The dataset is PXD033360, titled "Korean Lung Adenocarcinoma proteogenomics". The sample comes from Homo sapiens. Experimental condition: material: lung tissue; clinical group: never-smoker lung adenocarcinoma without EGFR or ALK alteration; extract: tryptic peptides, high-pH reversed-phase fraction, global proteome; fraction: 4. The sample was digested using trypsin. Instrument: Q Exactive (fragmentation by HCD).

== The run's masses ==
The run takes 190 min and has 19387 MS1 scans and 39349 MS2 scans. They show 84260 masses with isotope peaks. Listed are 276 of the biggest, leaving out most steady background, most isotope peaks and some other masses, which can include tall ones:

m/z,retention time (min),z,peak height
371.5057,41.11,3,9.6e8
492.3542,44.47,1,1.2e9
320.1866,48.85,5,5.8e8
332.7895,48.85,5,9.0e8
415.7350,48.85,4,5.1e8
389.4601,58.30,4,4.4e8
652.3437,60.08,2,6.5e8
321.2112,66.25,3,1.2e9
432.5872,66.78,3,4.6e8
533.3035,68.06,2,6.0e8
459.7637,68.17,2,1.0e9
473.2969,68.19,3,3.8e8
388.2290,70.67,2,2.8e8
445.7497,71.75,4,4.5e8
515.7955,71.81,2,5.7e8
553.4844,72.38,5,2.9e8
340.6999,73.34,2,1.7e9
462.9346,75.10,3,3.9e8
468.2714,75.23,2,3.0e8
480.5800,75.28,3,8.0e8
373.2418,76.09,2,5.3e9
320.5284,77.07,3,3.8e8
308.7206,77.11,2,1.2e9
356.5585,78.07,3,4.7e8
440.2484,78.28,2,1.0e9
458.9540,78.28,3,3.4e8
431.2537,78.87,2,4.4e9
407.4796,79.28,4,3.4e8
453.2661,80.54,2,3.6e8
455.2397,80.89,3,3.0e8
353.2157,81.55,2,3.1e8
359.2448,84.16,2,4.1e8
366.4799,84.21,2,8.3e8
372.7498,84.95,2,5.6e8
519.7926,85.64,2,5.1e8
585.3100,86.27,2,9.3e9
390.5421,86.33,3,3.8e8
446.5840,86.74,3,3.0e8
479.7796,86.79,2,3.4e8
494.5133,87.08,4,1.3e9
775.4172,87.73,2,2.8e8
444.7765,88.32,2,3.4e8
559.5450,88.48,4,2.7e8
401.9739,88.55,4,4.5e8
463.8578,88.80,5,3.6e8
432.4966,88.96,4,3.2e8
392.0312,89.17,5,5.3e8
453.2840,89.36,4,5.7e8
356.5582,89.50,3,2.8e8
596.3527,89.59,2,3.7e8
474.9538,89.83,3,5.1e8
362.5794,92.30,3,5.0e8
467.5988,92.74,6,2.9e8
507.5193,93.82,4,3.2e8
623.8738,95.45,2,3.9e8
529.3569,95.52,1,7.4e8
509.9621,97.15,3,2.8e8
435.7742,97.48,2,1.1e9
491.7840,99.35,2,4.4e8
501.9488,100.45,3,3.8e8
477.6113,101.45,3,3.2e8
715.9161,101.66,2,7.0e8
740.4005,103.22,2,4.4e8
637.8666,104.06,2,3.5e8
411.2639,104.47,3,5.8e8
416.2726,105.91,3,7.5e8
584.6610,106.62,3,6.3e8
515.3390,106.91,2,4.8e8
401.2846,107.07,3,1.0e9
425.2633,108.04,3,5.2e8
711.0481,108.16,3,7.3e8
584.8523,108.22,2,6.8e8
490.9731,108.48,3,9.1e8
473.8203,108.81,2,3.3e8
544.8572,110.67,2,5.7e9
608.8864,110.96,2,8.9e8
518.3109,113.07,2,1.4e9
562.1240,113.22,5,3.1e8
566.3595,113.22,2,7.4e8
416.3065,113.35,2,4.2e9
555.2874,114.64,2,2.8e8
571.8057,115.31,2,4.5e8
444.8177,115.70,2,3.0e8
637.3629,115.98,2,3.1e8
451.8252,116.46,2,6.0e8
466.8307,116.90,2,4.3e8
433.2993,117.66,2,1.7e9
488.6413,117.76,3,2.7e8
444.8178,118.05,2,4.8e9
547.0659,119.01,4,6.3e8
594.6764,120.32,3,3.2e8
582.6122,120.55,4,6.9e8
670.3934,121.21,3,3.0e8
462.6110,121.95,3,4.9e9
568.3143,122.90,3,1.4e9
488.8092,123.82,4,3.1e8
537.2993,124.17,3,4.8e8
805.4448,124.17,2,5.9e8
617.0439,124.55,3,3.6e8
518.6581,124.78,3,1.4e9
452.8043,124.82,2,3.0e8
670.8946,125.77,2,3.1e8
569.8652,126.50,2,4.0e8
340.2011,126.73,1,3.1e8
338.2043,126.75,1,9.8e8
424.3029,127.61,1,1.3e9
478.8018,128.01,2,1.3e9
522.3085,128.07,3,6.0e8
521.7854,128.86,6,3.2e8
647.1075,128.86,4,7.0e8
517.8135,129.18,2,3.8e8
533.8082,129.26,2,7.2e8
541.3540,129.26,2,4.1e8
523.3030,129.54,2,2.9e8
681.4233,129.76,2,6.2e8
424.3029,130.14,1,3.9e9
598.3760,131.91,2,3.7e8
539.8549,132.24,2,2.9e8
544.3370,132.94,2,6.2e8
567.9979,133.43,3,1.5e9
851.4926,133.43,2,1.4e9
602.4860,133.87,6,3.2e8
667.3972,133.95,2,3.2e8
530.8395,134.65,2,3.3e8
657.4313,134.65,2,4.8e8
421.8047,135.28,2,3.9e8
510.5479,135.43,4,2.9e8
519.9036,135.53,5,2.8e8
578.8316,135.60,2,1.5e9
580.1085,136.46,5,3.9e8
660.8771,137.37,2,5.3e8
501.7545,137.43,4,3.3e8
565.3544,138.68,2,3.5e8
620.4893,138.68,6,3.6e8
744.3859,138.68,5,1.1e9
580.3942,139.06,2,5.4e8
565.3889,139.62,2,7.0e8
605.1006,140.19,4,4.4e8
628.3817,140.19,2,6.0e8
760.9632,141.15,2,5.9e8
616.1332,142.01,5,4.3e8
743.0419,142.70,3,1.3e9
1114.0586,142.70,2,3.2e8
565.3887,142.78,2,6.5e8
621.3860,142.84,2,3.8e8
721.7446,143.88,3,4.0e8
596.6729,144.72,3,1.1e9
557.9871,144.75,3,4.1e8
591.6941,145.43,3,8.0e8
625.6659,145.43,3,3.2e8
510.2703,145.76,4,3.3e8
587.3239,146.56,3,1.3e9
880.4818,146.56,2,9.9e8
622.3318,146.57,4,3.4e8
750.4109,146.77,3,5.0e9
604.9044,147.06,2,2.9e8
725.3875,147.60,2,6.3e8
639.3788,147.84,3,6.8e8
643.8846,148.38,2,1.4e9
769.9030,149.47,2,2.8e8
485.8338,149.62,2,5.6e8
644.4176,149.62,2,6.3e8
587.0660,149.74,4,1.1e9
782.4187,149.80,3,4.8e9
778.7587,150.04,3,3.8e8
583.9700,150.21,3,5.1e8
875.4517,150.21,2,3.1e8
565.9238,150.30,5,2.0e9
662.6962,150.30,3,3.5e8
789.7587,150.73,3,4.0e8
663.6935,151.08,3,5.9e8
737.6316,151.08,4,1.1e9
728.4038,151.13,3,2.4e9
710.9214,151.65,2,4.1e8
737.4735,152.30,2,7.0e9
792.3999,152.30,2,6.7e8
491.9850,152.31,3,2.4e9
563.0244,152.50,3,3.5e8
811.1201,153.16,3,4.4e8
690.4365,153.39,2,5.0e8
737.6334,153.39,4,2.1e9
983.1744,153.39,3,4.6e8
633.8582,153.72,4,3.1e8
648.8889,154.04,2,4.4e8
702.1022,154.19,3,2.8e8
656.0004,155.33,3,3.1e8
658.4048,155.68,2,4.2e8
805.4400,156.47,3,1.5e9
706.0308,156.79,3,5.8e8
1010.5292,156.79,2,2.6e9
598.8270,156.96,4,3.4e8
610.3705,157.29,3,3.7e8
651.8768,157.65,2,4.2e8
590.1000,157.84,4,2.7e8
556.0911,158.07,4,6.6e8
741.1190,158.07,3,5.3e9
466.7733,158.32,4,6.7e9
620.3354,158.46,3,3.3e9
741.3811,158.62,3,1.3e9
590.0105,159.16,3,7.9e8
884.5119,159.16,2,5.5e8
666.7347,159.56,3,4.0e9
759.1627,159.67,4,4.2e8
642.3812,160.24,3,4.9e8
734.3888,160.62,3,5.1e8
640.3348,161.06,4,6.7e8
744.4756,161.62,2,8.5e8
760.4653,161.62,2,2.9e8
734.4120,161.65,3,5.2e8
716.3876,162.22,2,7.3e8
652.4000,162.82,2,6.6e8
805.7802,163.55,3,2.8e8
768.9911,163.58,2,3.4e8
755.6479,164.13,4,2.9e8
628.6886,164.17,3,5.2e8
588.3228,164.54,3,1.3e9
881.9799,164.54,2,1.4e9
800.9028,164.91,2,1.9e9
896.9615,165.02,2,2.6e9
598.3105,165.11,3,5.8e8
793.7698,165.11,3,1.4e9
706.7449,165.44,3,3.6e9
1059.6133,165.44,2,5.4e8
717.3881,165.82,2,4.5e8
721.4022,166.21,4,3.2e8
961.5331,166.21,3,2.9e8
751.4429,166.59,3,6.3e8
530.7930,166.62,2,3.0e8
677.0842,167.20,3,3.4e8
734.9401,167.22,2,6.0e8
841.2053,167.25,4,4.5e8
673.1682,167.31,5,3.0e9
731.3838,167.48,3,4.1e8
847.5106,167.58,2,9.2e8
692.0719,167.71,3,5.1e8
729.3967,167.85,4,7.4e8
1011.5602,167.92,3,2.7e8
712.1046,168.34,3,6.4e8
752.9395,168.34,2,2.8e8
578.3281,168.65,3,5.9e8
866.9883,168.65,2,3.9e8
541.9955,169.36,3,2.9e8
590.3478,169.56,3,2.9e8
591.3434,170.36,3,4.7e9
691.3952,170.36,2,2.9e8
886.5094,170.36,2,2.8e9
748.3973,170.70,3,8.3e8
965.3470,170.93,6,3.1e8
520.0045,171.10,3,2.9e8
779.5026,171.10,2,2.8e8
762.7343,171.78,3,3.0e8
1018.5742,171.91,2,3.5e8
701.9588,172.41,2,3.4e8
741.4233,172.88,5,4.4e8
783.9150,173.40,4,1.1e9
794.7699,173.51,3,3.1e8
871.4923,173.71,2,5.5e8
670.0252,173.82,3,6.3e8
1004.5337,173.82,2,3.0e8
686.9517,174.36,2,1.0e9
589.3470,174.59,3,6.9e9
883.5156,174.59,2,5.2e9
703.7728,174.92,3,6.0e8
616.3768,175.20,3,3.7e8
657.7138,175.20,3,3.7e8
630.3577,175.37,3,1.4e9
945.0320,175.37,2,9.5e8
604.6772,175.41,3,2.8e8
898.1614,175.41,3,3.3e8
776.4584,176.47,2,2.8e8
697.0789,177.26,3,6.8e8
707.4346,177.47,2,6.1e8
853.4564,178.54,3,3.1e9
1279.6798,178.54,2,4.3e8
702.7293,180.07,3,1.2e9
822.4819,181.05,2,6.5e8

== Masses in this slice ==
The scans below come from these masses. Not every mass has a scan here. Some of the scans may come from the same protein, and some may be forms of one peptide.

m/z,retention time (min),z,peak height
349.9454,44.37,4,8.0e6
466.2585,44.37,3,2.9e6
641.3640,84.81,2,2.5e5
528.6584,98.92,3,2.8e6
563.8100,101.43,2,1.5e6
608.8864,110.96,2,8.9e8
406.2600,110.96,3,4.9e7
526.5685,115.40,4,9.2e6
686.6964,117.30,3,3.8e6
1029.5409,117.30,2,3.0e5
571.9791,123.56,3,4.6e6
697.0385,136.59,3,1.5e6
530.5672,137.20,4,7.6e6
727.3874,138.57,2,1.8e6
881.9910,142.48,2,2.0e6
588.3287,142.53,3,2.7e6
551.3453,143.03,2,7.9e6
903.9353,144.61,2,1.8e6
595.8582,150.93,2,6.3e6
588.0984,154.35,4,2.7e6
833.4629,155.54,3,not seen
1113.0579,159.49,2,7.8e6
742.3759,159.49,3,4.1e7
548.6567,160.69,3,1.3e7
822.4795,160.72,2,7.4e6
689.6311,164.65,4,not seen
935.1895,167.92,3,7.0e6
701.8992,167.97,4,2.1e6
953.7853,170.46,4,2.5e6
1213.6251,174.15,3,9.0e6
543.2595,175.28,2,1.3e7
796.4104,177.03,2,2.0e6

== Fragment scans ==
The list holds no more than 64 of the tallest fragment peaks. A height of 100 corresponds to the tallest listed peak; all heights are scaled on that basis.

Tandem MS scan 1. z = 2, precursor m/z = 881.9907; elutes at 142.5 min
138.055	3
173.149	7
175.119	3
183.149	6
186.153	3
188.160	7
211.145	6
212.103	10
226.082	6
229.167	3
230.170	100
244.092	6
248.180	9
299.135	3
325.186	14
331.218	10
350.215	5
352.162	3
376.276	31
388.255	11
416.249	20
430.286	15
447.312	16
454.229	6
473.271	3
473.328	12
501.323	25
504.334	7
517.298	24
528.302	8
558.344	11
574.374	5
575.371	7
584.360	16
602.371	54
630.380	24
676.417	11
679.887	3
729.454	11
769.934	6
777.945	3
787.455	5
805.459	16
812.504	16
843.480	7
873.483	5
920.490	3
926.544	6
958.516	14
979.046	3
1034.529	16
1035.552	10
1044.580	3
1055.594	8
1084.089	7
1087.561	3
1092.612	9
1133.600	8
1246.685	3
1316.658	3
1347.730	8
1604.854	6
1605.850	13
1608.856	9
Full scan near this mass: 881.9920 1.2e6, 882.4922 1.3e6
Possible identities:
#1 (tmt)-WTLVNDETQAK(tmt) (99%)
Protein: Serine/threonine-protein kinase mTOR (MTOR, P42345)
Explained peaks:
mz,ion
376.276,y1
447.312,y2
575.371,y3
676.417,y4
805.459,y5
920.490,y6
1034.529,y7
1133.600,y8
1246.685,y9
1347.730,y10
416.249,b1
517.298,b2
630.380,b3
729.454,b4
958.516,b6
1087.561,b7
1316.658,b9
430.286,y2-NH3
558.344,y3-NH3
787.455,y5-H2O
388.255,a1
873.483,p-NH3^2+
230.170,intact tag

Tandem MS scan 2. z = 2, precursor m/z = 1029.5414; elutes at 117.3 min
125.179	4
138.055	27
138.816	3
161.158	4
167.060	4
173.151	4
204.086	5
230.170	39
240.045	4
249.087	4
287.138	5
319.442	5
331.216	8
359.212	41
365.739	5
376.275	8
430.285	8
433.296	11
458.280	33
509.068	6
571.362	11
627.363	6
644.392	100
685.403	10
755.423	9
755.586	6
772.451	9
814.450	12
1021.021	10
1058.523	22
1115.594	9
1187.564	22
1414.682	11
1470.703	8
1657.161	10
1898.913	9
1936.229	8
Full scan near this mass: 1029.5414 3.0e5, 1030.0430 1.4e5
Possible identities:
#1 (tmt)-EVLNEEDEVQPNGK(tmt) (99%)
Protein: Fatty acid CoA ligase Acsl3 (ACSL3, O95573)
Explained peaks:
mz,ion
376.275,y1
433.296,y2
644.392,y4
772.451,y5
1115.594,y8
359.212,b1
458.280,b2
571.362,b3
685.403,b4
814.450,b5
1058.523,b7
1187.564,b8
1414.682,b10
627.363,y4-NH3
755.423,y5-NH3
1470.703,y11-NH3
331.216,a1
430.285,a2
1021.021,p-NH3^2+
230.170,intact tag

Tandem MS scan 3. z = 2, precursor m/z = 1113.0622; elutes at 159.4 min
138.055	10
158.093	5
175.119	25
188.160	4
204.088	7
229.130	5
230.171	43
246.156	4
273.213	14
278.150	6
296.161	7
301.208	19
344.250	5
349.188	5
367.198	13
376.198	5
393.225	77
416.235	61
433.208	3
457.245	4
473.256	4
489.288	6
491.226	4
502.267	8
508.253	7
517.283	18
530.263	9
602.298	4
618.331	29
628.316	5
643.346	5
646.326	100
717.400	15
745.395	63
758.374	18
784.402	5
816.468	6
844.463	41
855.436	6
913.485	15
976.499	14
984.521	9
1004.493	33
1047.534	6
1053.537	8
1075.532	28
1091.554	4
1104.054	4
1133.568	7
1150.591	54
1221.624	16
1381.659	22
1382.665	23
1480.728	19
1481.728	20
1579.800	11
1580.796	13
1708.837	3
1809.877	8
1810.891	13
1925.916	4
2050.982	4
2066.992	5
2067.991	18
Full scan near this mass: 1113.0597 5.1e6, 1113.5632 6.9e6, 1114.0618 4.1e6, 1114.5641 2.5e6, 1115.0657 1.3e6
Possible identities:
#1 (tmt)-ADTEVVC(cam)APPTAYIDFAR (99%)
Protein: Triosephosphate isomerase (TPI1, P60174)
Explained peaks:
mz,ion
175.119,y1
246.156,y2
393.225,y3
508.253,y4
784.402,y6
855.436,y7
1053.537,y9
1150.591,y10
1221.624,y11
1381.659,y12
1480.728,y13
1579.800,y14
1708.837,y15
1809.877,y16
301.208,b1
416.235,b2
517.283,b3
646.326,b4
745.395,b5
844.463,b6
1004.493,b7
1075.532,b8
158.093,y1-NH3
229.130,y2-NH3
376.198,y3-NH3
491.226,y4-NH3
1133.568,y10-NH3
628.316,b4-H2O
273.213,a1
489.288,a3
618.331,a4
717.400,a5
816.468,a6
976.499,a7
1047.534,a8
1104.054,p-H2O^2+
278.150,internal-PPT-H2O
296.161,internal-PPT
367.198,internal-APPT
433.208,internal-PTAY
530.263,internal-PPTAY
643.346,internal-PPTAYI
230.171,intact tag
1382.665,y12 isotope
1481.728,y13 isotope
1580.796,y14 isotope
1810.891,y16 isotope

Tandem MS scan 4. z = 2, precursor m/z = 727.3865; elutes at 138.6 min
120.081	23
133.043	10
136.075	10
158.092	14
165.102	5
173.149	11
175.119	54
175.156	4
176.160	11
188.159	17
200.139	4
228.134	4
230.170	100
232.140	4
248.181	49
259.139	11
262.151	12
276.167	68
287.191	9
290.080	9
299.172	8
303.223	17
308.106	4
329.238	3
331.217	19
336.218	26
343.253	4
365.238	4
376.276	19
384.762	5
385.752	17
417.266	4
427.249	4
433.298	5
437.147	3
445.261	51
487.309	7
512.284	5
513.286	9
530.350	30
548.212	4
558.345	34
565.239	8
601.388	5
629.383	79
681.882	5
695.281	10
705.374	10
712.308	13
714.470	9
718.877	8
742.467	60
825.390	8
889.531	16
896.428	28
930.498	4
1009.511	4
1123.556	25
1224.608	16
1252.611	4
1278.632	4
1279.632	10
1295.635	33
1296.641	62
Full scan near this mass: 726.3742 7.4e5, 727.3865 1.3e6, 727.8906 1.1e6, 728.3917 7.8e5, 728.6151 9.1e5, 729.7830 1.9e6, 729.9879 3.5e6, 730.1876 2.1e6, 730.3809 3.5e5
Possible identities:
#1 (tmt)-TNIAIFC(cam)ETR (99%)
Protein: Fatty acid CoA ligase Acsl3 (ACSL3, O95573)
Explained peaks:
mz,ion
175.119,y1
276.167,y2
565.239,y4
712.308,y5
825.390,y6
896.428,y7
1009.511,y8
1123.556,y9
331.217,b1
445.261,b2
558.345,b3
629.383,b4
742.467,b5
889.531,b6
158.092,y1-NH3
259.139,y2-NH3
548.212,y4-NH3
695.281,y5-NH3
427.249,b2-H2O
303.223,a1
417.266,a2
530.350,a3
601.388,a4
714.470,a5
718.877,p-NH3^2+
200.139,internal-NI-CO
228.134,internal-NI
290.080,internal-C(cam)E
299.172,internal-NIA
308.106,internal-FC(cam)
437.147,internal-FC(cam)E
120.081,imm. F
133.043,imm. C(cam)
230.170,intact tag

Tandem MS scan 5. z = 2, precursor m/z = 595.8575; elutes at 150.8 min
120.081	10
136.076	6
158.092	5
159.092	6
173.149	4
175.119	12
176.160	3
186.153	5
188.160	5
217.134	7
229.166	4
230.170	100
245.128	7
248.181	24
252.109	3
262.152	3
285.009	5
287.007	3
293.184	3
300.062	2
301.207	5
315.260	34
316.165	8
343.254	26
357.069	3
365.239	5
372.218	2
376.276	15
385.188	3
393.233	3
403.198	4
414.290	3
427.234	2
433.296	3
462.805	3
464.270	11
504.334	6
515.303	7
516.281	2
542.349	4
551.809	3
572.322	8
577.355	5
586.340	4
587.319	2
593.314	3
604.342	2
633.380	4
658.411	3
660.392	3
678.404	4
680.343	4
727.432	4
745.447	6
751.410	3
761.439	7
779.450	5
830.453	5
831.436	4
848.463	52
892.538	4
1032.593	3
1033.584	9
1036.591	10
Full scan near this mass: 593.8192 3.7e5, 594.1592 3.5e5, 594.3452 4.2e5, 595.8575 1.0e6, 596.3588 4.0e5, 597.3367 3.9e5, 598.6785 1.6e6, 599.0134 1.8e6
Possible identities:
#1 (tmt)-IPFASLASR (99%)
Protein: Glycogen debranching enzyme (AGL, P35573)
Explained peaks:
mz,ion
175.119,y1
262.152,y2
604.342,y6
751.410,y7
848.463,y8
343.254,b1
658.411,b4
745.447,b5
158.092,y1-NH3
245.128,y2-NH3
316.165,y3-NH3
516.281,y5-NH3
587.319,y6-NH3
830.453,y8-H2O
831.436,y8-NH3
727.432,b5-H2O
315.260,a1
403.198,internal-PFAS
120.081,imm. F
230.170,intact tag

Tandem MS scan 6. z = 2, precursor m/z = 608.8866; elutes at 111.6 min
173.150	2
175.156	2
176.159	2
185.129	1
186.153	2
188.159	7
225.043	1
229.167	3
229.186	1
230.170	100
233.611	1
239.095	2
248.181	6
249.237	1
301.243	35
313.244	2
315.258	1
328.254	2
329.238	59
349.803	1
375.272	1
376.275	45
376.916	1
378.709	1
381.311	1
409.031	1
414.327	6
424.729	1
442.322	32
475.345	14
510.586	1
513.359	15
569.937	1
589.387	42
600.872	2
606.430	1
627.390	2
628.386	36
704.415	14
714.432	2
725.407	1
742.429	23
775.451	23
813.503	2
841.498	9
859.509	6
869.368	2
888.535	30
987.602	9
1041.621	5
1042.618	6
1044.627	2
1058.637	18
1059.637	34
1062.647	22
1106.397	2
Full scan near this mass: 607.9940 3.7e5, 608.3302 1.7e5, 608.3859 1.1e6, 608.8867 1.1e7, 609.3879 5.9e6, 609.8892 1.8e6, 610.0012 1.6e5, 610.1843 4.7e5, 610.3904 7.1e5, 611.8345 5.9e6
Possible identities:
#1 (tmt)-VIADNVK(tmt) (99%)
Protein: Triosephosphate isomerase (TPI1, P60174)
Explained peaks:
mz,ion
376.275,y1
475.345,y2
589.387,y3
704.415,y4
775.451,y5
888.535,y6
329.238,b1
442.322,b2
513.359,b3
628.386,b4
742.429,b5
841.498,b6
725.407,b5-NH3
301.243,a1
414.327,a2
714.432,a5
813.503,a6
185.129,internal-IA
230.170,intact tag

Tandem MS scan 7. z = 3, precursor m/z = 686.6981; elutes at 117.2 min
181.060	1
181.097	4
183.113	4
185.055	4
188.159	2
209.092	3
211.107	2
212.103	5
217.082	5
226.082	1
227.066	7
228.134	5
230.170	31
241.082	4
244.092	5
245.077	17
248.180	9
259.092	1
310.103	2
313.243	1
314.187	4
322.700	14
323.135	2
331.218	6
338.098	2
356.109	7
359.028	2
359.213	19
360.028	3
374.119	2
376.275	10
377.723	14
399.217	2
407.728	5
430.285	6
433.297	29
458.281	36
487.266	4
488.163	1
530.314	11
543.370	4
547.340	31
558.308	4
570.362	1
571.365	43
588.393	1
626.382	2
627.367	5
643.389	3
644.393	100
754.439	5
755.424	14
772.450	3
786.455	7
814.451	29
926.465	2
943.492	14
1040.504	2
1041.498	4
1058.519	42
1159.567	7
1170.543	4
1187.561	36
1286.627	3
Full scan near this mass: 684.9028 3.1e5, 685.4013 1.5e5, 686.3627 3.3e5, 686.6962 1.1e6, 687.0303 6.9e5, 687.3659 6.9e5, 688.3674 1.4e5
The same neutral mass as scan 2, at another charge and at about the same time. Shared peaks include that scan's b3, b5, b7, b8, y1, y2, y4 and y5.
Possible identities:
#1 (tmt)-EVLNEEDEVQPNGK(tmt) (99%)
Protein: Fatty acid CoA ligase Acsl3 (ACSL3, O95573)
Explained peaks:
mz,ion
376.275,y1
433.297,y2
547.340,y3
644.393,y4
322.700,y4^2+
772.450,y5
359.213,b1
458.281,b2
571.365,b3
814.451,b5
943.492,b6
1058.519,b7
1187.561,b8
1286.627,b9
530.314,y3-NH3
626.382,y4-H2O
627.367,y4-NH3
314.187,y4-NH3^2+
755.424,y5-NH3
926.465,b6-NH3
1040.504,b7-H2O
1041.498,b7-NH3
1170.543,b8-NH3
331.218,a1
430.285,a2
543.370,a3
786.455,a5
1159.567,a8
212.103,internal-PN
217.082,internal-ED-CO
226.082,internal-NE-H2O
227.066,internal-ED-H2O
228.134,internal-LN
241.082,internal-EE-H2O
244.092,internal-NE
245.077,internal-ED
259.092,internal-EE
356.109,internal-EED-H2O
374.119,internal-EED
488.163,internal-NEED
230.170,intact tag

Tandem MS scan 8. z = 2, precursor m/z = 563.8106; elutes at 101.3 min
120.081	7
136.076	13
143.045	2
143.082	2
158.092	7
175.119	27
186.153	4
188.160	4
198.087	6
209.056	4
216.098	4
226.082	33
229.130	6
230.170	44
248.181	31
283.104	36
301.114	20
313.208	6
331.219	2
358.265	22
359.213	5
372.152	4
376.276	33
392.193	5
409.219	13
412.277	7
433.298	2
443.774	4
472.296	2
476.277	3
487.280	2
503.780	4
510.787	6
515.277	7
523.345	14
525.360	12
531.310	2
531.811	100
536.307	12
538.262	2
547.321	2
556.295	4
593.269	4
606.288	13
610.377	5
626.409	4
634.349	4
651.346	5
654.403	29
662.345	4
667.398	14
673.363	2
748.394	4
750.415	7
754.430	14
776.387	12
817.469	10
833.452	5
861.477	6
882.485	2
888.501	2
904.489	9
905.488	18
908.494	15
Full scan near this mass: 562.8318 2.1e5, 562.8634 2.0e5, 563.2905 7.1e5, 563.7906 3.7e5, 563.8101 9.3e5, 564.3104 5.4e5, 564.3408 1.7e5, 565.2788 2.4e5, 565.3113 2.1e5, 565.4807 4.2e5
Possible identities:
#1 (tmt)-M(ox)VIEYAR (90%)
Protein: Beta-hexosaminidase subunit beta (HEXB, P07686)
Explained peaks:
mz,ion
175.119,y1
409.219,y3
538.262,y4
651.346,y5
750.415,y6
476.277,b2
158.092,y1-NH3
229.130,y2-NH3
392.193,y3-NH3
412.277,b2-CH4SO
525.360,b3-CH4SO
654.403,b4-CH4SO
817.469,b5-CH4SO
888.501,b6-CH4SO
531.811,p-CH4SO^2+
136.076,imm. Y
230.170,intact tag

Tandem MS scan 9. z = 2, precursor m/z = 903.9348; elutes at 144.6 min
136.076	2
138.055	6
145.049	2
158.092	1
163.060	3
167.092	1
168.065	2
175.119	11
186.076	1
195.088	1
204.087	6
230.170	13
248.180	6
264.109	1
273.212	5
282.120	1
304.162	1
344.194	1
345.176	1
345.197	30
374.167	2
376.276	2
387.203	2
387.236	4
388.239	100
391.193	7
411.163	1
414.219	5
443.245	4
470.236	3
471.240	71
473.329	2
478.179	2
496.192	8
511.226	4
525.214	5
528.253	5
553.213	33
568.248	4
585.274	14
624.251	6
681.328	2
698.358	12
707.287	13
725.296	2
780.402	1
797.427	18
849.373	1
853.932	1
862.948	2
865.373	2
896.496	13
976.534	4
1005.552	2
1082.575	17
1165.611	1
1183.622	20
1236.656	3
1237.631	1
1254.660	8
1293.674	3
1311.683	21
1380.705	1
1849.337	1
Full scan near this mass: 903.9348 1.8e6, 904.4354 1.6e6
Possible identities:
#1 (tmt)-DC(triox)GATWVVLGHSER (90%)
Protein: Triosephosphate isomerase (TPI1, P60174)
Explained peaks:
mz,ion
175.119,y1
304.162,y2
391.193,y3
528.253,y4
585.274,y5
698.358,y6
797.427,y7
896.496,y8
1082.575,y9
1183.622,y10
1254.660,y11
1311.683,y12
345.197,b1
496.192,b2
553.213,b3
624.251,b4
725.296,b5
158.092,y1-NH3
374.167,y3-NH3
511.226,y4-NH3
568.248,y5-NH3
681.328,y6-NH3
780.402,y7-NH3
1165.611,y10-H2O
1236.656,y11-H2O
1237.631,y11-NH3
1293.674,y12-H2O
478.179,b2-H2O
707.287,b5-H2O
525.214,a3
167.092,internal-GH-CO
195.088,internal-GH
264.109,internal-GHS-H2O
282.120,internal-GHS
387.203,internal-TWV
411.163,internal-GHSE
230.170,intact tag

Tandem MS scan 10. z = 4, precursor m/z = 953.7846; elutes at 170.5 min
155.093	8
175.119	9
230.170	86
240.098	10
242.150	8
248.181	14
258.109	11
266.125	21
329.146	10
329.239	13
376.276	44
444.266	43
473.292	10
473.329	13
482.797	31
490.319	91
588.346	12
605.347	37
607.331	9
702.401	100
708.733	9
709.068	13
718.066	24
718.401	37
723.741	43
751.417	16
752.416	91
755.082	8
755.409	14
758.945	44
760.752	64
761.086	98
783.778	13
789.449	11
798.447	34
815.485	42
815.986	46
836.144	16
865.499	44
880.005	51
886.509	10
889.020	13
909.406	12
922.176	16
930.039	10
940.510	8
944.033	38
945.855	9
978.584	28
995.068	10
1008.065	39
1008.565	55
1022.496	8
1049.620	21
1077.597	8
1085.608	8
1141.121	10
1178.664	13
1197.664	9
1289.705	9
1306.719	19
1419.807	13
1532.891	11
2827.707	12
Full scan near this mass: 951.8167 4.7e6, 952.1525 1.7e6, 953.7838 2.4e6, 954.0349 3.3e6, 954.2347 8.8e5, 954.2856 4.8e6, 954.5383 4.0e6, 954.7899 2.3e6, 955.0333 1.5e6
Possible identities:
#1 (tmt)-VDYK(tmt)PNLDLLEQQHQLIQEALIFDNK(tmt) (99%)
Protein: Alpha-actinin-4 (ACTN4, O43707)
Explained peaks:
mz,ion
376.276,y1
490.319,y2
605.347,y3
752.416,y4
865.499,y5
978.584,y6
1049.620,y7
1178.664,y8
1306.719,y9
1419.807,y10
1532.891,y11
329.239,b1
444.266,b2
607.331,b3
482.797,b4^2+
588.346,b6^2+
702.401,b8^2+
758.945,b9^2+
815.485,b10^2+
880.005,b11^2+
944.033,b12^2+
1008.065,b13^2+
718.066,b14^3+
760.752,b15^3+
798.447,b16^3+
836.144,b17^3+
473.292,y2-NH3
1289.705,y9-NH3
240.098,internal-EQ-H2O
242.150,internal-QL
258.109,internal-EQ
266.125,internal-QH
329.146,internal-QEA
230.170,intact tag
718.401,b14^3+ isotope
761.086,b15^3+ isotope
815.986,b10^2+ isotope
1008.565,b13^2+ isotope

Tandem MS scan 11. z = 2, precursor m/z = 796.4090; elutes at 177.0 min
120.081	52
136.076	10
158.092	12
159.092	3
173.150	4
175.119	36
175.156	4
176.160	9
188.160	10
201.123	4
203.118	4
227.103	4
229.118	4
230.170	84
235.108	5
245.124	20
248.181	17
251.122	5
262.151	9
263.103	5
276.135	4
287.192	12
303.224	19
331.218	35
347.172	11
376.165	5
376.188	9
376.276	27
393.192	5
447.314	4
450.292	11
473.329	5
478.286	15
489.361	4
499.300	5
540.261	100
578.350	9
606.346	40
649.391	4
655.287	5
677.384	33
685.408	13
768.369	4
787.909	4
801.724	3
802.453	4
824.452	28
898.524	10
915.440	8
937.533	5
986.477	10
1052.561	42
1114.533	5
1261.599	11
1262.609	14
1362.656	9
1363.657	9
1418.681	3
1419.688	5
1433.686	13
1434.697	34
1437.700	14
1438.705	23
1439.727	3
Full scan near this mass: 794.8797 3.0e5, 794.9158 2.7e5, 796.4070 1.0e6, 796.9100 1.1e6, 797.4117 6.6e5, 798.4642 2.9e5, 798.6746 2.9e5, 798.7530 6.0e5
Possible identities:
#1 (tmt)-TFQAFIDFMSR (99%)
Protein: Alpha-actinin-4 (ACTN4, O43707) (or a close relative)
Explained peaks:
mz,ion
175.119,y1
262.151,y2
393.192,y3
540.261,y4
655.287,y5
768.369,y6
915.440,y7
986.477,y8
1114.533,y9
1261.599,y10
331.218,b1
478.286,b2
606.346,b3
677.384,b4
824.452,b5
937.533,b6
1052.561,b7
158.092,y1-NH3
245.124,y2-NH3
376.165,y3-NH3
303.224,a1
450.292,a2
578.350,a3
649.391,a4
201.123,internal-ID-CO
229.118,internal-ID
235.108,internal-DF-CO
263.103,internal-DF
276.135,internal-FQ
347.172,internal-FQA
376.188,internal-FID
120.081,imm. F
230.170,intact tag
1262.609,y10 isotope

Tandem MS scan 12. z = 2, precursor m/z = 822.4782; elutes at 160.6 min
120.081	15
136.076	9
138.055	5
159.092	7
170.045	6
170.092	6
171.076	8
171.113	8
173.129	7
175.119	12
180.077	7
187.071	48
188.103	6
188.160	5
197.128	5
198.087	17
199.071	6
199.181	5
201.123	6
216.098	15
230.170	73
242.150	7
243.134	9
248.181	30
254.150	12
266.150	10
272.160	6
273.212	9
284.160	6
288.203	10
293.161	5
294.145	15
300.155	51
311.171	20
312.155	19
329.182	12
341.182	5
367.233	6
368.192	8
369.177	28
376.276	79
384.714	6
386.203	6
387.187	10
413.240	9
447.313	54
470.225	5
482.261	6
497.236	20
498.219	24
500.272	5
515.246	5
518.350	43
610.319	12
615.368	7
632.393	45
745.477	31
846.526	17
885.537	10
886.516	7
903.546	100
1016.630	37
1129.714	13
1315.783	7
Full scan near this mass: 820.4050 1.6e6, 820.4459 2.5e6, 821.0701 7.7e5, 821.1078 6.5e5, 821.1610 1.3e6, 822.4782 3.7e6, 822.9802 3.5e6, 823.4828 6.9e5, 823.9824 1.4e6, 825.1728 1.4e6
Possible identities:
#1 QSLGELIGTLNAAK(tmt) (99%)
Protein: Triosephosphate isomerase (TPI1, P60174)
Explained peaks:
mz,ion
376.276,y1
447.313,y2
518.350,y3
632.393,y4
745.477,y5
846.526,y6
903.546,y7
1016.630,y8
1129.714,y9
1315.783,y11
216.098,b2
329.182,b3
386.203,b4
515.246,b5
615.368,y4-NH3
885.537,y7-H2O
886.516,y7-NH3
198.087,b2-H2O
199.071,b2-NH3
311.171,b3-H2O
312.155,b3-NH3
368.192,b4-H2O
369.177,b4-NH3
497.236,b5-H2O
498.219,b5-NH3
610.319,b6-H2O
188.103,a2
171.113,internal-LG
173.129,internal-SL-CO
187.071,internal-GE
201.123,internal-SL
243.134,internal-EL
254.150,internal-IGT-H2O
272.160,internal-IGT
300.155,internal-LGE
387.187,internal-SLGE
413.240,internal-LGEL
230.170,intact tag

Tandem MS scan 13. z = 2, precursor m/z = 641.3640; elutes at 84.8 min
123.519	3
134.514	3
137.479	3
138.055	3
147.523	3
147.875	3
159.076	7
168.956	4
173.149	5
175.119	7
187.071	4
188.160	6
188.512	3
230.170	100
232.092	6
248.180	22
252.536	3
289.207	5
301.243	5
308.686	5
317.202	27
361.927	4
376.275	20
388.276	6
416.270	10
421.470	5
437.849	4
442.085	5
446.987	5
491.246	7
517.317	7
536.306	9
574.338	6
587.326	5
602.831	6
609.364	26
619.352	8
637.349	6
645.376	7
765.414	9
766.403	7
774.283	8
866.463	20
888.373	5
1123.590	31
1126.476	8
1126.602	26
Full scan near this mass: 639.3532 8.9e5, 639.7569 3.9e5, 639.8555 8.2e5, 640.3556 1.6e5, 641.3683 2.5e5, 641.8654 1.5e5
Possible identities:
#1 (tmt)-SVTGATC(cam)K(tmt) (99%)
Protein: Triosephosphate isomerase (TPI1, P60174)
Explained peaks:
mz,ion
376.275,y1
536.306,y2
637.349,y3
765.414,y5
866.463,y6
317.202,b1
416.270,b2
517.317,b3
574.338,b4
645.376,b5
289.207,a1
388.276,a2
230.170,intact tag

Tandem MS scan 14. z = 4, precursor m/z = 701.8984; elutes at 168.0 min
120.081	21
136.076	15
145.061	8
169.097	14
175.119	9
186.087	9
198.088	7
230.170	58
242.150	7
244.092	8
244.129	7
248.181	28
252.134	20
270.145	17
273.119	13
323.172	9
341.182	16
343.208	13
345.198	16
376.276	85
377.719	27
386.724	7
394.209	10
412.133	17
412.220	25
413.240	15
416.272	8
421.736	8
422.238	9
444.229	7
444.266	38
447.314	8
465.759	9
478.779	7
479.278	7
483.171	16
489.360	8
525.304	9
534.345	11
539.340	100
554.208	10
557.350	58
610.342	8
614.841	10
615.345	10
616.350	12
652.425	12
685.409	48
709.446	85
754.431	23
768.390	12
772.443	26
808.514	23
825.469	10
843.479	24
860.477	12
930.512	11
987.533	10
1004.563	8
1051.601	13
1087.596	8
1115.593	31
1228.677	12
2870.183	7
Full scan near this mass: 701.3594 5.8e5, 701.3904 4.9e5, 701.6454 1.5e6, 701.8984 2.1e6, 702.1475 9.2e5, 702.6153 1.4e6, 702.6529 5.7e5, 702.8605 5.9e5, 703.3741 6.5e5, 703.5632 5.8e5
Possible identities:
#1 (tmt)-DVLQSASGQLPATAALNEVGIYK(tmt) with an M+1 precursor (99%)
Protein: RAD50-interacting protein 1 (RINT1, Q6NUQ1)
Explained peaks:
mz,ion
376.276,y1
539.340,y2
652.425,y3
709.446,y4
808.514,y5
1051.601,y7
345.198,b1
444.266,b2
557.350,b3
685.409,b4
772.443,b5
843.479,b6
930.512,b7
987.533,b8
1115.593,b9
1228.677,b10
754.431,b5-H2O
825.469,b6-H2O
416.272,a2
1087.596,a9
145.061,internal-SG
169.097,internal-PA
186.087,internal-GQ
242.150,internal-LQ
244.092,internal-NE
244.129,internal-ATA
252.134,internal-PAT-H2O
270.145,internal-PAT
273.119,internal-SGQ
341.182,internal-PATA
412.220,internal-PATAA
525.304,internal-PATAAL
136.076,imm. Y
230.170,intact tag

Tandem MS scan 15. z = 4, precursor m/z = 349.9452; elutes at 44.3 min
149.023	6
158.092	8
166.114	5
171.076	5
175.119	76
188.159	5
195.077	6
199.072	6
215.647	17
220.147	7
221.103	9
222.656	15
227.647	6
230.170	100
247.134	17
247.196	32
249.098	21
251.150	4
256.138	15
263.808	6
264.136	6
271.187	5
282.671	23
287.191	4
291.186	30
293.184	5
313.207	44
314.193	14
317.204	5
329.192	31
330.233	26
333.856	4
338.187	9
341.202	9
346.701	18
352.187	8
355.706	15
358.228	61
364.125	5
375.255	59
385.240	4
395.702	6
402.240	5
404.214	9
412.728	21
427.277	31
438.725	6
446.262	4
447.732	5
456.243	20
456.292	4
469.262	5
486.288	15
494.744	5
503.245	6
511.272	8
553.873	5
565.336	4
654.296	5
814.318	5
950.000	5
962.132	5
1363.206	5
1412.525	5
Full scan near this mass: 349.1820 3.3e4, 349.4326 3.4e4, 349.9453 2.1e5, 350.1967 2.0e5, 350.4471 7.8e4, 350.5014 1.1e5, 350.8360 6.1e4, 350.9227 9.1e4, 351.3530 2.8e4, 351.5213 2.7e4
Possible identities:
#1 (tmt)-QQSNEHLRR (99%)
Protein: Alpha-actinin-4 (ACTN4, O43707)
Explained peaks:
mz,ion
175.119,y1
166.114,y2^2+
222.656,y3^2+
291.186,y4^2+
355.706,y5^2+
412.728,y6^2+
456.243,y7^2+
358.228,b1
486.288,b2
158.092,y1-NH3
313.207,y2-H2O
314.193,y2-NH3
427.277,y3-NH3
282.671,y4-NH3^2+
346.701,y5-H2O^2+
404.214,y6-NH3^2+
447.732,y7-NH3^2+
511.272,y8-H2O^2+
469.262,b2-NH3
330.233,a1
251.150,internal-HL
230.170,intact tag

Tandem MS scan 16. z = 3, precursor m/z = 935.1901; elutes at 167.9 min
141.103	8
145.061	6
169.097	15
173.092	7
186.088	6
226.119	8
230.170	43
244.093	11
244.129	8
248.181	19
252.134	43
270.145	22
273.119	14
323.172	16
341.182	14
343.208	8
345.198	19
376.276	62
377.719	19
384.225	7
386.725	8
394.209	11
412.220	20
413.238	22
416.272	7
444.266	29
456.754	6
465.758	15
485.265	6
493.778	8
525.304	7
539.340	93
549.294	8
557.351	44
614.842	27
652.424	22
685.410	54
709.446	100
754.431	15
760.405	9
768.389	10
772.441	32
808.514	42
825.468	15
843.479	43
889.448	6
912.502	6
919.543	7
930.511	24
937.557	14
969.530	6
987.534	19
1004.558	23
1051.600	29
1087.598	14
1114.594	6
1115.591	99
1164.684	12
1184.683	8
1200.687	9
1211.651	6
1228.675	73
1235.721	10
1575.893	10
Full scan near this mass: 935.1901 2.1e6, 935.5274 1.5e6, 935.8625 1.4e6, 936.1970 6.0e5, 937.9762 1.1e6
Possible identities:
#1 (tmt)-DVLQSASGQLPATAALNEVGIYK(tmt) (99%)
Protein: RAD50-interacting protein 1 (RINT1, Q6NUQ1)
Explained peaks:
mz,ion
376.276,y1
539.340,y2
652.424,y3
709.446,y4
808.514,y5
937.557,y6
1051.600,y7
1164.684,y8
1235.721,y9
1575.893,y13
345.198,b1
444.266,b2
557.351,b3
685.410,b4
772.441,b5
843.479,b6
930.511,b7
987.534,b8
1115.591,b9
1228.675,b10
919.543,y6-H2O
754.431,b5-H2O
825.468,b6-H2O
912.502,b7-H2O
969.530,b8-H2O
1211.651,b10-NH3
416.272,a2
1087.598,a9
1200.687,a10
141.103,internal-PA-CO
145.061,internal-SG
169.097,internal-PA
173.092,internal-AT
186.088,internal-GQ
226.119,internal-ATA-H2O
244.093,internal-NE
244.129,internal-ATA
252.134,internal-PAT-H2O
270.145,internal-PAT
273.119,internal-SGQ
341.182,internal-PATA
412.220,internal-PATAA
525.304,internal-PATAAL
230.170,intact tag

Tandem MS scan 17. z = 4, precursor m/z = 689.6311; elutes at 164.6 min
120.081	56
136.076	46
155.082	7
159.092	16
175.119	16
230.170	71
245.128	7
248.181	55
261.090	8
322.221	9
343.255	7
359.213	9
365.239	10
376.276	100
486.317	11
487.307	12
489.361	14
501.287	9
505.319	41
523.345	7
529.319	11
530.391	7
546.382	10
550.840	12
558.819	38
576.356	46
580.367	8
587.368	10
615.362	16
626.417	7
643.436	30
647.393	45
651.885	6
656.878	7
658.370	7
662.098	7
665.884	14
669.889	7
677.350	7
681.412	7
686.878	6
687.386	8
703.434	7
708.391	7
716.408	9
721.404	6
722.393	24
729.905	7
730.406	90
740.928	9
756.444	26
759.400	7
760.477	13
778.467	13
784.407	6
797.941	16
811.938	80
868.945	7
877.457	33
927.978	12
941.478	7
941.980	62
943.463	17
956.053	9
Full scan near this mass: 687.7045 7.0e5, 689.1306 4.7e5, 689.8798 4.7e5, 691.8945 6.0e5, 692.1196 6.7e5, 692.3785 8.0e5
Possible identities:
#1 (tmt)-EAAIK(tmt)EETEYMELLAAEK(tmt) (99%)
Protein: Transmembrane and coiled-coil domain-containing protein 3 (TMCO3, Q6UWJ1)
Explained peaks:
mz,ion
376.276,y1
505.319,y2
576.356,y3
647.393,y4
760.477,y5
359.213,b1
501.287,b3
486.317,b5^2+
550.840,b6^2+
615.362,b7^2+
665.884,b8^2+
730.406,b9^2+
811.938,b10^2+
877.457,b11^2+
941.980,b12^2+
487.307,y2-H2O
656.878,b8-H2O^2+
721.404,b9-H2O^2+
868.945,b11-NH3^2+
261.090,internal-ME
136.076,imm. Y
230.170,intact tag

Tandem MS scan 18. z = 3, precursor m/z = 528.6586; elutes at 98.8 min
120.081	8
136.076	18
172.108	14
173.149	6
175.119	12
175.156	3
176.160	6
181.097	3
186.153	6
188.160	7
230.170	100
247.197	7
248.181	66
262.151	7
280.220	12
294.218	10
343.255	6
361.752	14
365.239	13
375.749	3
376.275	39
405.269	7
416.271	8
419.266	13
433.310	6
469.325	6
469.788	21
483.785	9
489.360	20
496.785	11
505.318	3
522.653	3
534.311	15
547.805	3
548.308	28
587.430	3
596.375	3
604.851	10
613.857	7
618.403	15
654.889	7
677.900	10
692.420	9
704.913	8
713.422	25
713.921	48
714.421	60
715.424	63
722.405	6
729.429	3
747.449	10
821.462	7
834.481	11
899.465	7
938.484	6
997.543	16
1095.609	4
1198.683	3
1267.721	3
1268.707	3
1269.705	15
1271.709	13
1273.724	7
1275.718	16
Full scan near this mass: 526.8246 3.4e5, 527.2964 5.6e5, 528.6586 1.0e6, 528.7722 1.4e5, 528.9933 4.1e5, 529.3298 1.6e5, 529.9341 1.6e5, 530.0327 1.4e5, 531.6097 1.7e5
Possible identities:
#1 (tmt)-K(tmt)YSEELK(tmt) (99%)
Protein: Pre-mRNA-splicing regulator WTAP (WTAP, Q15007)
Explained peaks:
mz,ion
376.275,y1
489.360,y2
618.403,y3
747.449,y4
834.481,y5
997.543,y6
587.430,b1
294.218,b1^2+
375.749,b2^2+
419.266,b3^2+
483.785,b4^2+
1095.609,b5
548.308,b5^2+
604.851,b6^2+
729.429,y4-H2O
522.653,p-H2O^3+
136.076,imm. Y
230.170,intact tag

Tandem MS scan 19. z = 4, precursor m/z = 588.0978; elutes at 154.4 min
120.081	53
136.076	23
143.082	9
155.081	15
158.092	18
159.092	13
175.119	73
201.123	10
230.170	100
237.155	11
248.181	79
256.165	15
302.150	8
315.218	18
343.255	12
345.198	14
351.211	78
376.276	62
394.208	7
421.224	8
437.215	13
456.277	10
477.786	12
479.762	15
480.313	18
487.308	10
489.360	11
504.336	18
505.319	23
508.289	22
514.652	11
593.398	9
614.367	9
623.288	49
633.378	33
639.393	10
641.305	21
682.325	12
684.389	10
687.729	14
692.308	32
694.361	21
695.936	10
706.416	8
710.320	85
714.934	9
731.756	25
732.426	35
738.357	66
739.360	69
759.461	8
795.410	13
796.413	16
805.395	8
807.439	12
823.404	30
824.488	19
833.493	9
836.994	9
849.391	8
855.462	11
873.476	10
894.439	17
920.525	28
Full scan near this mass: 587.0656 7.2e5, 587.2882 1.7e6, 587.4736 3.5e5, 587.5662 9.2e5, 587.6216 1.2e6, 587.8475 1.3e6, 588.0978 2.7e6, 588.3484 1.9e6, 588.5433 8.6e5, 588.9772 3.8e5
Possible identities:
#1 (tmt)-SRLDQELK(tmt)LIGEYGLR with an M+1 precursor (99%)
Protein: Small ribosomal subunit protein uS4 (RPS9, P46781)
Explained peaks:
mz,ion
175.119,y1
508.289,y4
807.439,y7
920.525,y8
639.393,y9^2+
695.936,y10^2+
824.488,y12^2+
237.155,b2^2+
351.211,b4^2+
479.762,b6^2+
714.934,b8^2+
514.652,b9^3+
614.367,b12^3+
687.729,b14^3+
158.092,y1-NH3
873.476,y13-NH3^2+
456.277,b2-NH3
684.389,b4-NH3
706.416,b8-NH3^2+
136.076,imm. Y
230.170,intact tag

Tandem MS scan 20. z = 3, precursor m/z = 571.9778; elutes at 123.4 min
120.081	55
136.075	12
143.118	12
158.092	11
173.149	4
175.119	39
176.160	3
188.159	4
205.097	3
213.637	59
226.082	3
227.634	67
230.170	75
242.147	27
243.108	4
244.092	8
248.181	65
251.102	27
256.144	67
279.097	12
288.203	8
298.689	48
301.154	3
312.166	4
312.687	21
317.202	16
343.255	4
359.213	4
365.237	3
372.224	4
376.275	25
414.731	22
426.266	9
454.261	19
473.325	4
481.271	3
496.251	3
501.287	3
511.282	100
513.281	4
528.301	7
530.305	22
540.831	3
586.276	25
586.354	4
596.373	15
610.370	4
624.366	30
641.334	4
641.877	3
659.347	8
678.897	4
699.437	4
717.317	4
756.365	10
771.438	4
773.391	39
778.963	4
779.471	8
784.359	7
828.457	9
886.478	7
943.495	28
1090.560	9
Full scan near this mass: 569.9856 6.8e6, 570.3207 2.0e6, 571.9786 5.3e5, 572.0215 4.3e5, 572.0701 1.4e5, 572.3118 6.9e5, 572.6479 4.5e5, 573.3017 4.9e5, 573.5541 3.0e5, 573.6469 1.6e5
Possible identities:
#1 (tmt)-SHGLFGLNENQLR (99%)
Protein: Zinc finger CCCH-type antiviral protein 1-like (ZC3HAV1L, Q96H79)
Explained peaks:
mz,ion
175.119,y1
288.203,y2
530.305,y4
659.347,y5
773.391,y6
886.478,y7
943.495,y8
1090.560,y9
317.202,b1
454.261,b2
227.634,b2^2+
511.282,b3
256.144,b3^2+
624.366,b4
312.687,b4^2+
771.438,b5
828.457,b6
414.731,b6^2+
158.092,y1-NH3
513.281,y4-NH3
641.334,y5-H2O
756.365,y6-NH3
426.266,a2
596.373,a4
205.097,internal-FG
226.082,internal-NE-H2O
243.108,internal-NQ
244.092,internal-NE
120.081,imm. F
230.170,intact tag

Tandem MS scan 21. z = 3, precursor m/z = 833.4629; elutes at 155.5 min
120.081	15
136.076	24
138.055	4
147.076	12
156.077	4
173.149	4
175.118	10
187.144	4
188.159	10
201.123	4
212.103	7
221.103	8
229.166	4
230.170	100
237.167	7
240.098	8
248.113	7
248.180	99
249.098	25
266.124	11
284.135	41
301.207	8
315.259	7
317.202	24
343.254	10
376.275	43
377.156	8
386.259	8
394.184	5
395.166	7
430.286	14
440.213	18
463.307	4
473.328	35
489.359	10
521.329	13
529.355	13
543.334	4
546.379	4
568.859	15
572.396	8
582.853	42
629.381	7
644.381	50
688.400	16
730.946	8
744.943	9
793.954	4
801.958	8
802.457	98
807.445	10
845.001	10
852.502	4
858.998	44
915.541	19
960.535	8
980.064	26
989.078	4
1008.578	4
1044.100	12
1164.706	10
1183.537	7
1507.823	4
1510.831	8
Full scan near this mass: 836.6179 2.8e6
Possible identities:
#1 (tmt)-SIVDYK(tmt)PNLDLLEQQHQ (99%)
Protein: Alpha-actinin-4 (ACTN4, O43707)
Explained peaks:
mz,ion
147.076,y1
284.135,y2
317.202,b1
430.286,b2
529.355,b3
644.381,b4
807.445,b5
1164.706,b6
582.853,b6^2+
688.400,b8^2+
744.943,b9^2+
802.457,b10^2+
858.998,b11^2+
915.541,b12^2+
980.064,b13^2+
1044.100,b14^2+
266.124,y2-H2O
394.184,y3-H2O
395.166,y3-NH3
212.103,internal-PN
440.213,internal-PNLD
521.329,internal-YK(tmt)
136.076,imm. Y
230.170,intact tag

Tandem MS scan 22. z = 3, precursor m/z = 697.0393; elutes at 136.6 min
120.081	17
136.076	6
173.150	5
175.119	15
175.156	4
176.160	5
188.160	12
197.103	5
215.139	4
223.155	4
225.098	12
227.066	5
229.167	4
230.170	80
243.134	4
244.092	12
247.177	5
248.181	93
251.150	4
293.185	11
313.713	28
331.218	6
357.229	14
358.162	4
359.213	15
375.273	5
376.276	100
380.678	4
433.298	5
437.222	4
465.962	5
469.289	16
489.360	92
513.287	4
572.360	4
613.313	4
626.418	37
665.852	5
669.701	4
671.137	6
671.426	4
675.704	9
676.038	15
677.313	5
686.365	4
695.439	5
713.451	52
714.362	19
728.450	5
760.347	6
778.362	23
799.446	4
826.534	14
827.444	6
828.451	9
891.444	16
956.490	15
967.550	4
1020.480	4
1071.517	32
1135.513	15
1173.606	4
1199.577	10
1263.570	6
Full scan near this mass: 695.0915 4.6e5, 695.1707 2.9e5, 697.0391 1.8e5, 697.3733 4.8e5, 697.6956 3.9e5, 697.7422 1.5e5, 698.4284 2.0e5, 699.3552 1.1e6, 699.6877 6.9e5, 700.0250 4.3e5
Possible identities:
#1 (tmt)-EM(ox)NGTLEDQLSHLK(tmt) (99%)
Protein: Alpha-actinin-4 (ACTN4, O43707)
Explained peaks:
mz,ion
376.276,y1
489.360,y2
626.418,y3
313.713,y3^2+
713.451,y4
357.229,y4^2+
826.534,y5
359.213,b1
677.313,b4
778.362,b5
891.444,b6
1020.480,b7
1135.513,b8
1263.570,b9
695.439,y4-H2O
469.289,y6-NH3^2+
613.313,b4-CH4SO
714.362,b5-CH4SO
760.347,b5-H2O
827.444,b6-CH4SO
956.490,b7-CH4SO
1071.517,b8-CH4SO
1199.577,b9-CH4SO
331.218,a1
675.704,p-CH4SO^3+
197.103,internal-SH-CO
215.139,internal-TL
223.155,internal-HL-CO
225.098,internal-SH
243.134,internal-LE
244.092,internal-DQ
251.150,internal-HL
358.162,internal-LED
230.170,intact tag
676.038,p-CH4SO^3+ isotope

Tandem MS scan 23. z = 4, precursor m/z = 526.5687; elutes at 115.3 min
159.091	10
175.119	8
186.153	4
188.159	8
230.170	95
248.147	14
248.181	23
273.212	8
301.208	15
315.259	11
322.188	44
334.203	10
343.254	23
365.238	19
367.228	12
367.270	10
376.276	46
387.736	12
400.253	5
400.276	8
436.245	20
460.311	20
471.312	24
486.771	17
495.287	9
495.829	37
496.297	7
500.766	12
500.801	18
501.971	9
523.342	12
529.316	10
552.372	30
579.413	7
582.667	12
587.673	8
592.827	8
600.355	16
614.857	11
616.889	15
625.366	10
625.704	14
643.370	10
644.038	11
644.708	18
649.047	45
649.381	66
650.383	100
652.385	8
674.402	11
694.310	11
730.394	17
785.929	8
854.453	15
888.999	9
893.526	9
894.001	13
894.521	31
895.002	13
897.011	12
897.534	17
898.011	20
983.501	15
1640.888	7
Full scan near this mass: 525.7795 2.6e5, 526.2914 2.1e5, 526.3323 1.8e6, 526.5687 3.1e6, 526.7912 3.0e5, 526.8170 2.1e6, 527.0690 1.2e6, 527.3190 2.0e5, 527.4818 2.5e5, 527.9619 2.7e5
Possible identities:
#1 (tmt)-IQERDELAWK(tmt)K(tmt) (99%)
Protein: Alpha-2-macroglobulin receptor-associated protein (LRPAP1, P30533)
Explained peaks:
mz,ion
376.276,y1
367.270,y2^2+
460.311,y3^2+
495.829,y4^2+
552.372,y5^2+
616.889,y6^2+
674.402,y7^2+
501.971,y8^3+
587.673,y10^3+
343.254,b1
471.312,b2
600.355,b3
436.245,b5^2+
500.766,b6^2+
592.827,b8^2+
854.453,b5-NH3
983.501,b6-NH3
315.259,a1
159.091,imm. W
230.170,intact tag

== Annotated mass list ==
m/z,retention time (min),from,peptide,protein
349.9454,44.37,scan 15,(tmt)-QQSNEHLRR,ACTN4
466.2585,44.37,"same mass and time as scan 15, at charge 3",(tmt)-QQSNEHLRR,ACTN4
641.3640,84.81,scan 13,(tmt)-SVTGATC(cam)K(tmt),TPI1
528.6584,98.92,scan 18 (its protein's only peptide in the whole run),(tmt)-K(tmt)YSEELK(tmt),WTAP (rests on one peptide)
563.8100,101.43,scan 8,(tmt)-M(ox)VIEYAR,HEXB
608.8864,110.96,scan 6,(tmt)-VIADNVK(tmt),TPI1
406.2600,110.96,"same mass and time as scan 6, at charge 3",(tmt)-VIADNVK(tmt),TPI1
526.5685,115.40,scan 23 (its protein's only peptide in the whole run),(tmt)-IQERDELAWK(tmt)K(tmt),LRPAP1 (rests on one peptide)
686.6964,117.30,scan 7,(tmt)-EVLNEEDEVQPNGK(tmt),ACSL3
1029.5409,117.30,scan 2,(tmt)-EVLNEEDEVQPNGK(tmt),ACSL3
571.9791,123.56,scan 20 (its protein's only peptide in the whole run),(tmt)-SHGLFGLNENQLR,ZC3HAV1L (rests on one peptide)
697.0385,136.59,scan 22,(tmt)-EM(ox)NGTLEDQLSHLK(tmt),ACTN4
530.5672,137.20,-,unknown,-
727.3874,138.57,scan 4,(tmt)-TNIAIFC(cam)ETR,ACSL3
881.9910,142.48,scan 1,(tmt)-WTLVNDETQAK(tmt),MTOR
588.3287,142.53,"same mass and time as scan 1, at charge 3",(tmt)-WTLVNDETQAK(tmt),MTOR
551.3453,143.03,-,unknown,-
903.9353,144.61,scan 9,(tmt)-DC(triox)GATWVVLGHSER,TPI1
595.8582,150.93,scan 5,(tmt)-IPFASLASR,AGL
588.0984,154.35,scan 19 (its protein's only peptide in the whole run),(tmt)-SRLDQELK(tmt)LIGEYGLR with an M+1 precursor,RPS9 (rests on one peptide)
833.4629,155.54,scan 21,(tmt)-SIVDYK(tmt)PNLDLLEQQHQ,ACTN4
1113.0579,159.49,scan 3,(tmt)-ADTEVVC(cam)APPTAYIDFAR,TPI1
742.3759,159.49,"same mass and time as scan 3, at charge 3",(tmt)-ADTEVVC(cam)APPTAYIDFAR,TPI1
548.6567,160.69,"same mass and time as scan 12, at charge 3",QSLGELIGTLNAAK(tmt),TPI1
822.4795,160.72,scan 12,QSLGELIGTLNAAK(tmt),TPI1
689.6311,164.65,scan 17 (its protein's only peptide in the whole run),(tmt)-EAAIK(tmt)EETEYMELLAAEK(tmt),TMCO3 (rests on one peptide)
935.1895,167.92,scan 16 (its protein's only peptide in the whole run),(tmt)-DVLQSASGQLPATAALNEVGIYK(tmt),RINT1 (rests on one peptide)
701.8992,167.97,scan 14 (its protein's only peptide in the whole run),(tmt)-DVLQSASGQLPATAALNEVGIYK(tmt) with an M+1 precursor,RINT1 (rests on one peptide)
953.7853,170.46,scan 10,(tmt)-VDYK(tmt)PNLDLLEQQHQLIQEALIFDNK(tmt),ACTN4
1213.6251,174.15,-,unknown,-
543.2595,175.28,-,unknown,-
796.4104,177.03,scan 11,(tmt)-TFQAFIDFMSR,ACTN4 (or a close relative)

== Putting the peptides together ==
- Scans 2, 4 and 7: 2 peptides of Fatty acid CoA ligase Acsl3 (ACSL3, O95573). These scans cover residues 109-122 and 160-169 of its 720 residues.
- Scans 3, 6, 9, 12 and 13: 5 peptides of Triosephosphate isomerase (TPI1, P60174). These scans cover residues 20-33, 36-53, 86-99, 150-156 and 212-219 of its 249 residues.
- Scans 10, 11, 15, 21 and 22: 5 peptides of Alpha-actinin-4 (ACTN4, O43707). These scans cover residues 644-652, 678-691, 696-723 and 827-837 of its 911 residues. 1 of the peptides could also come from a close relative.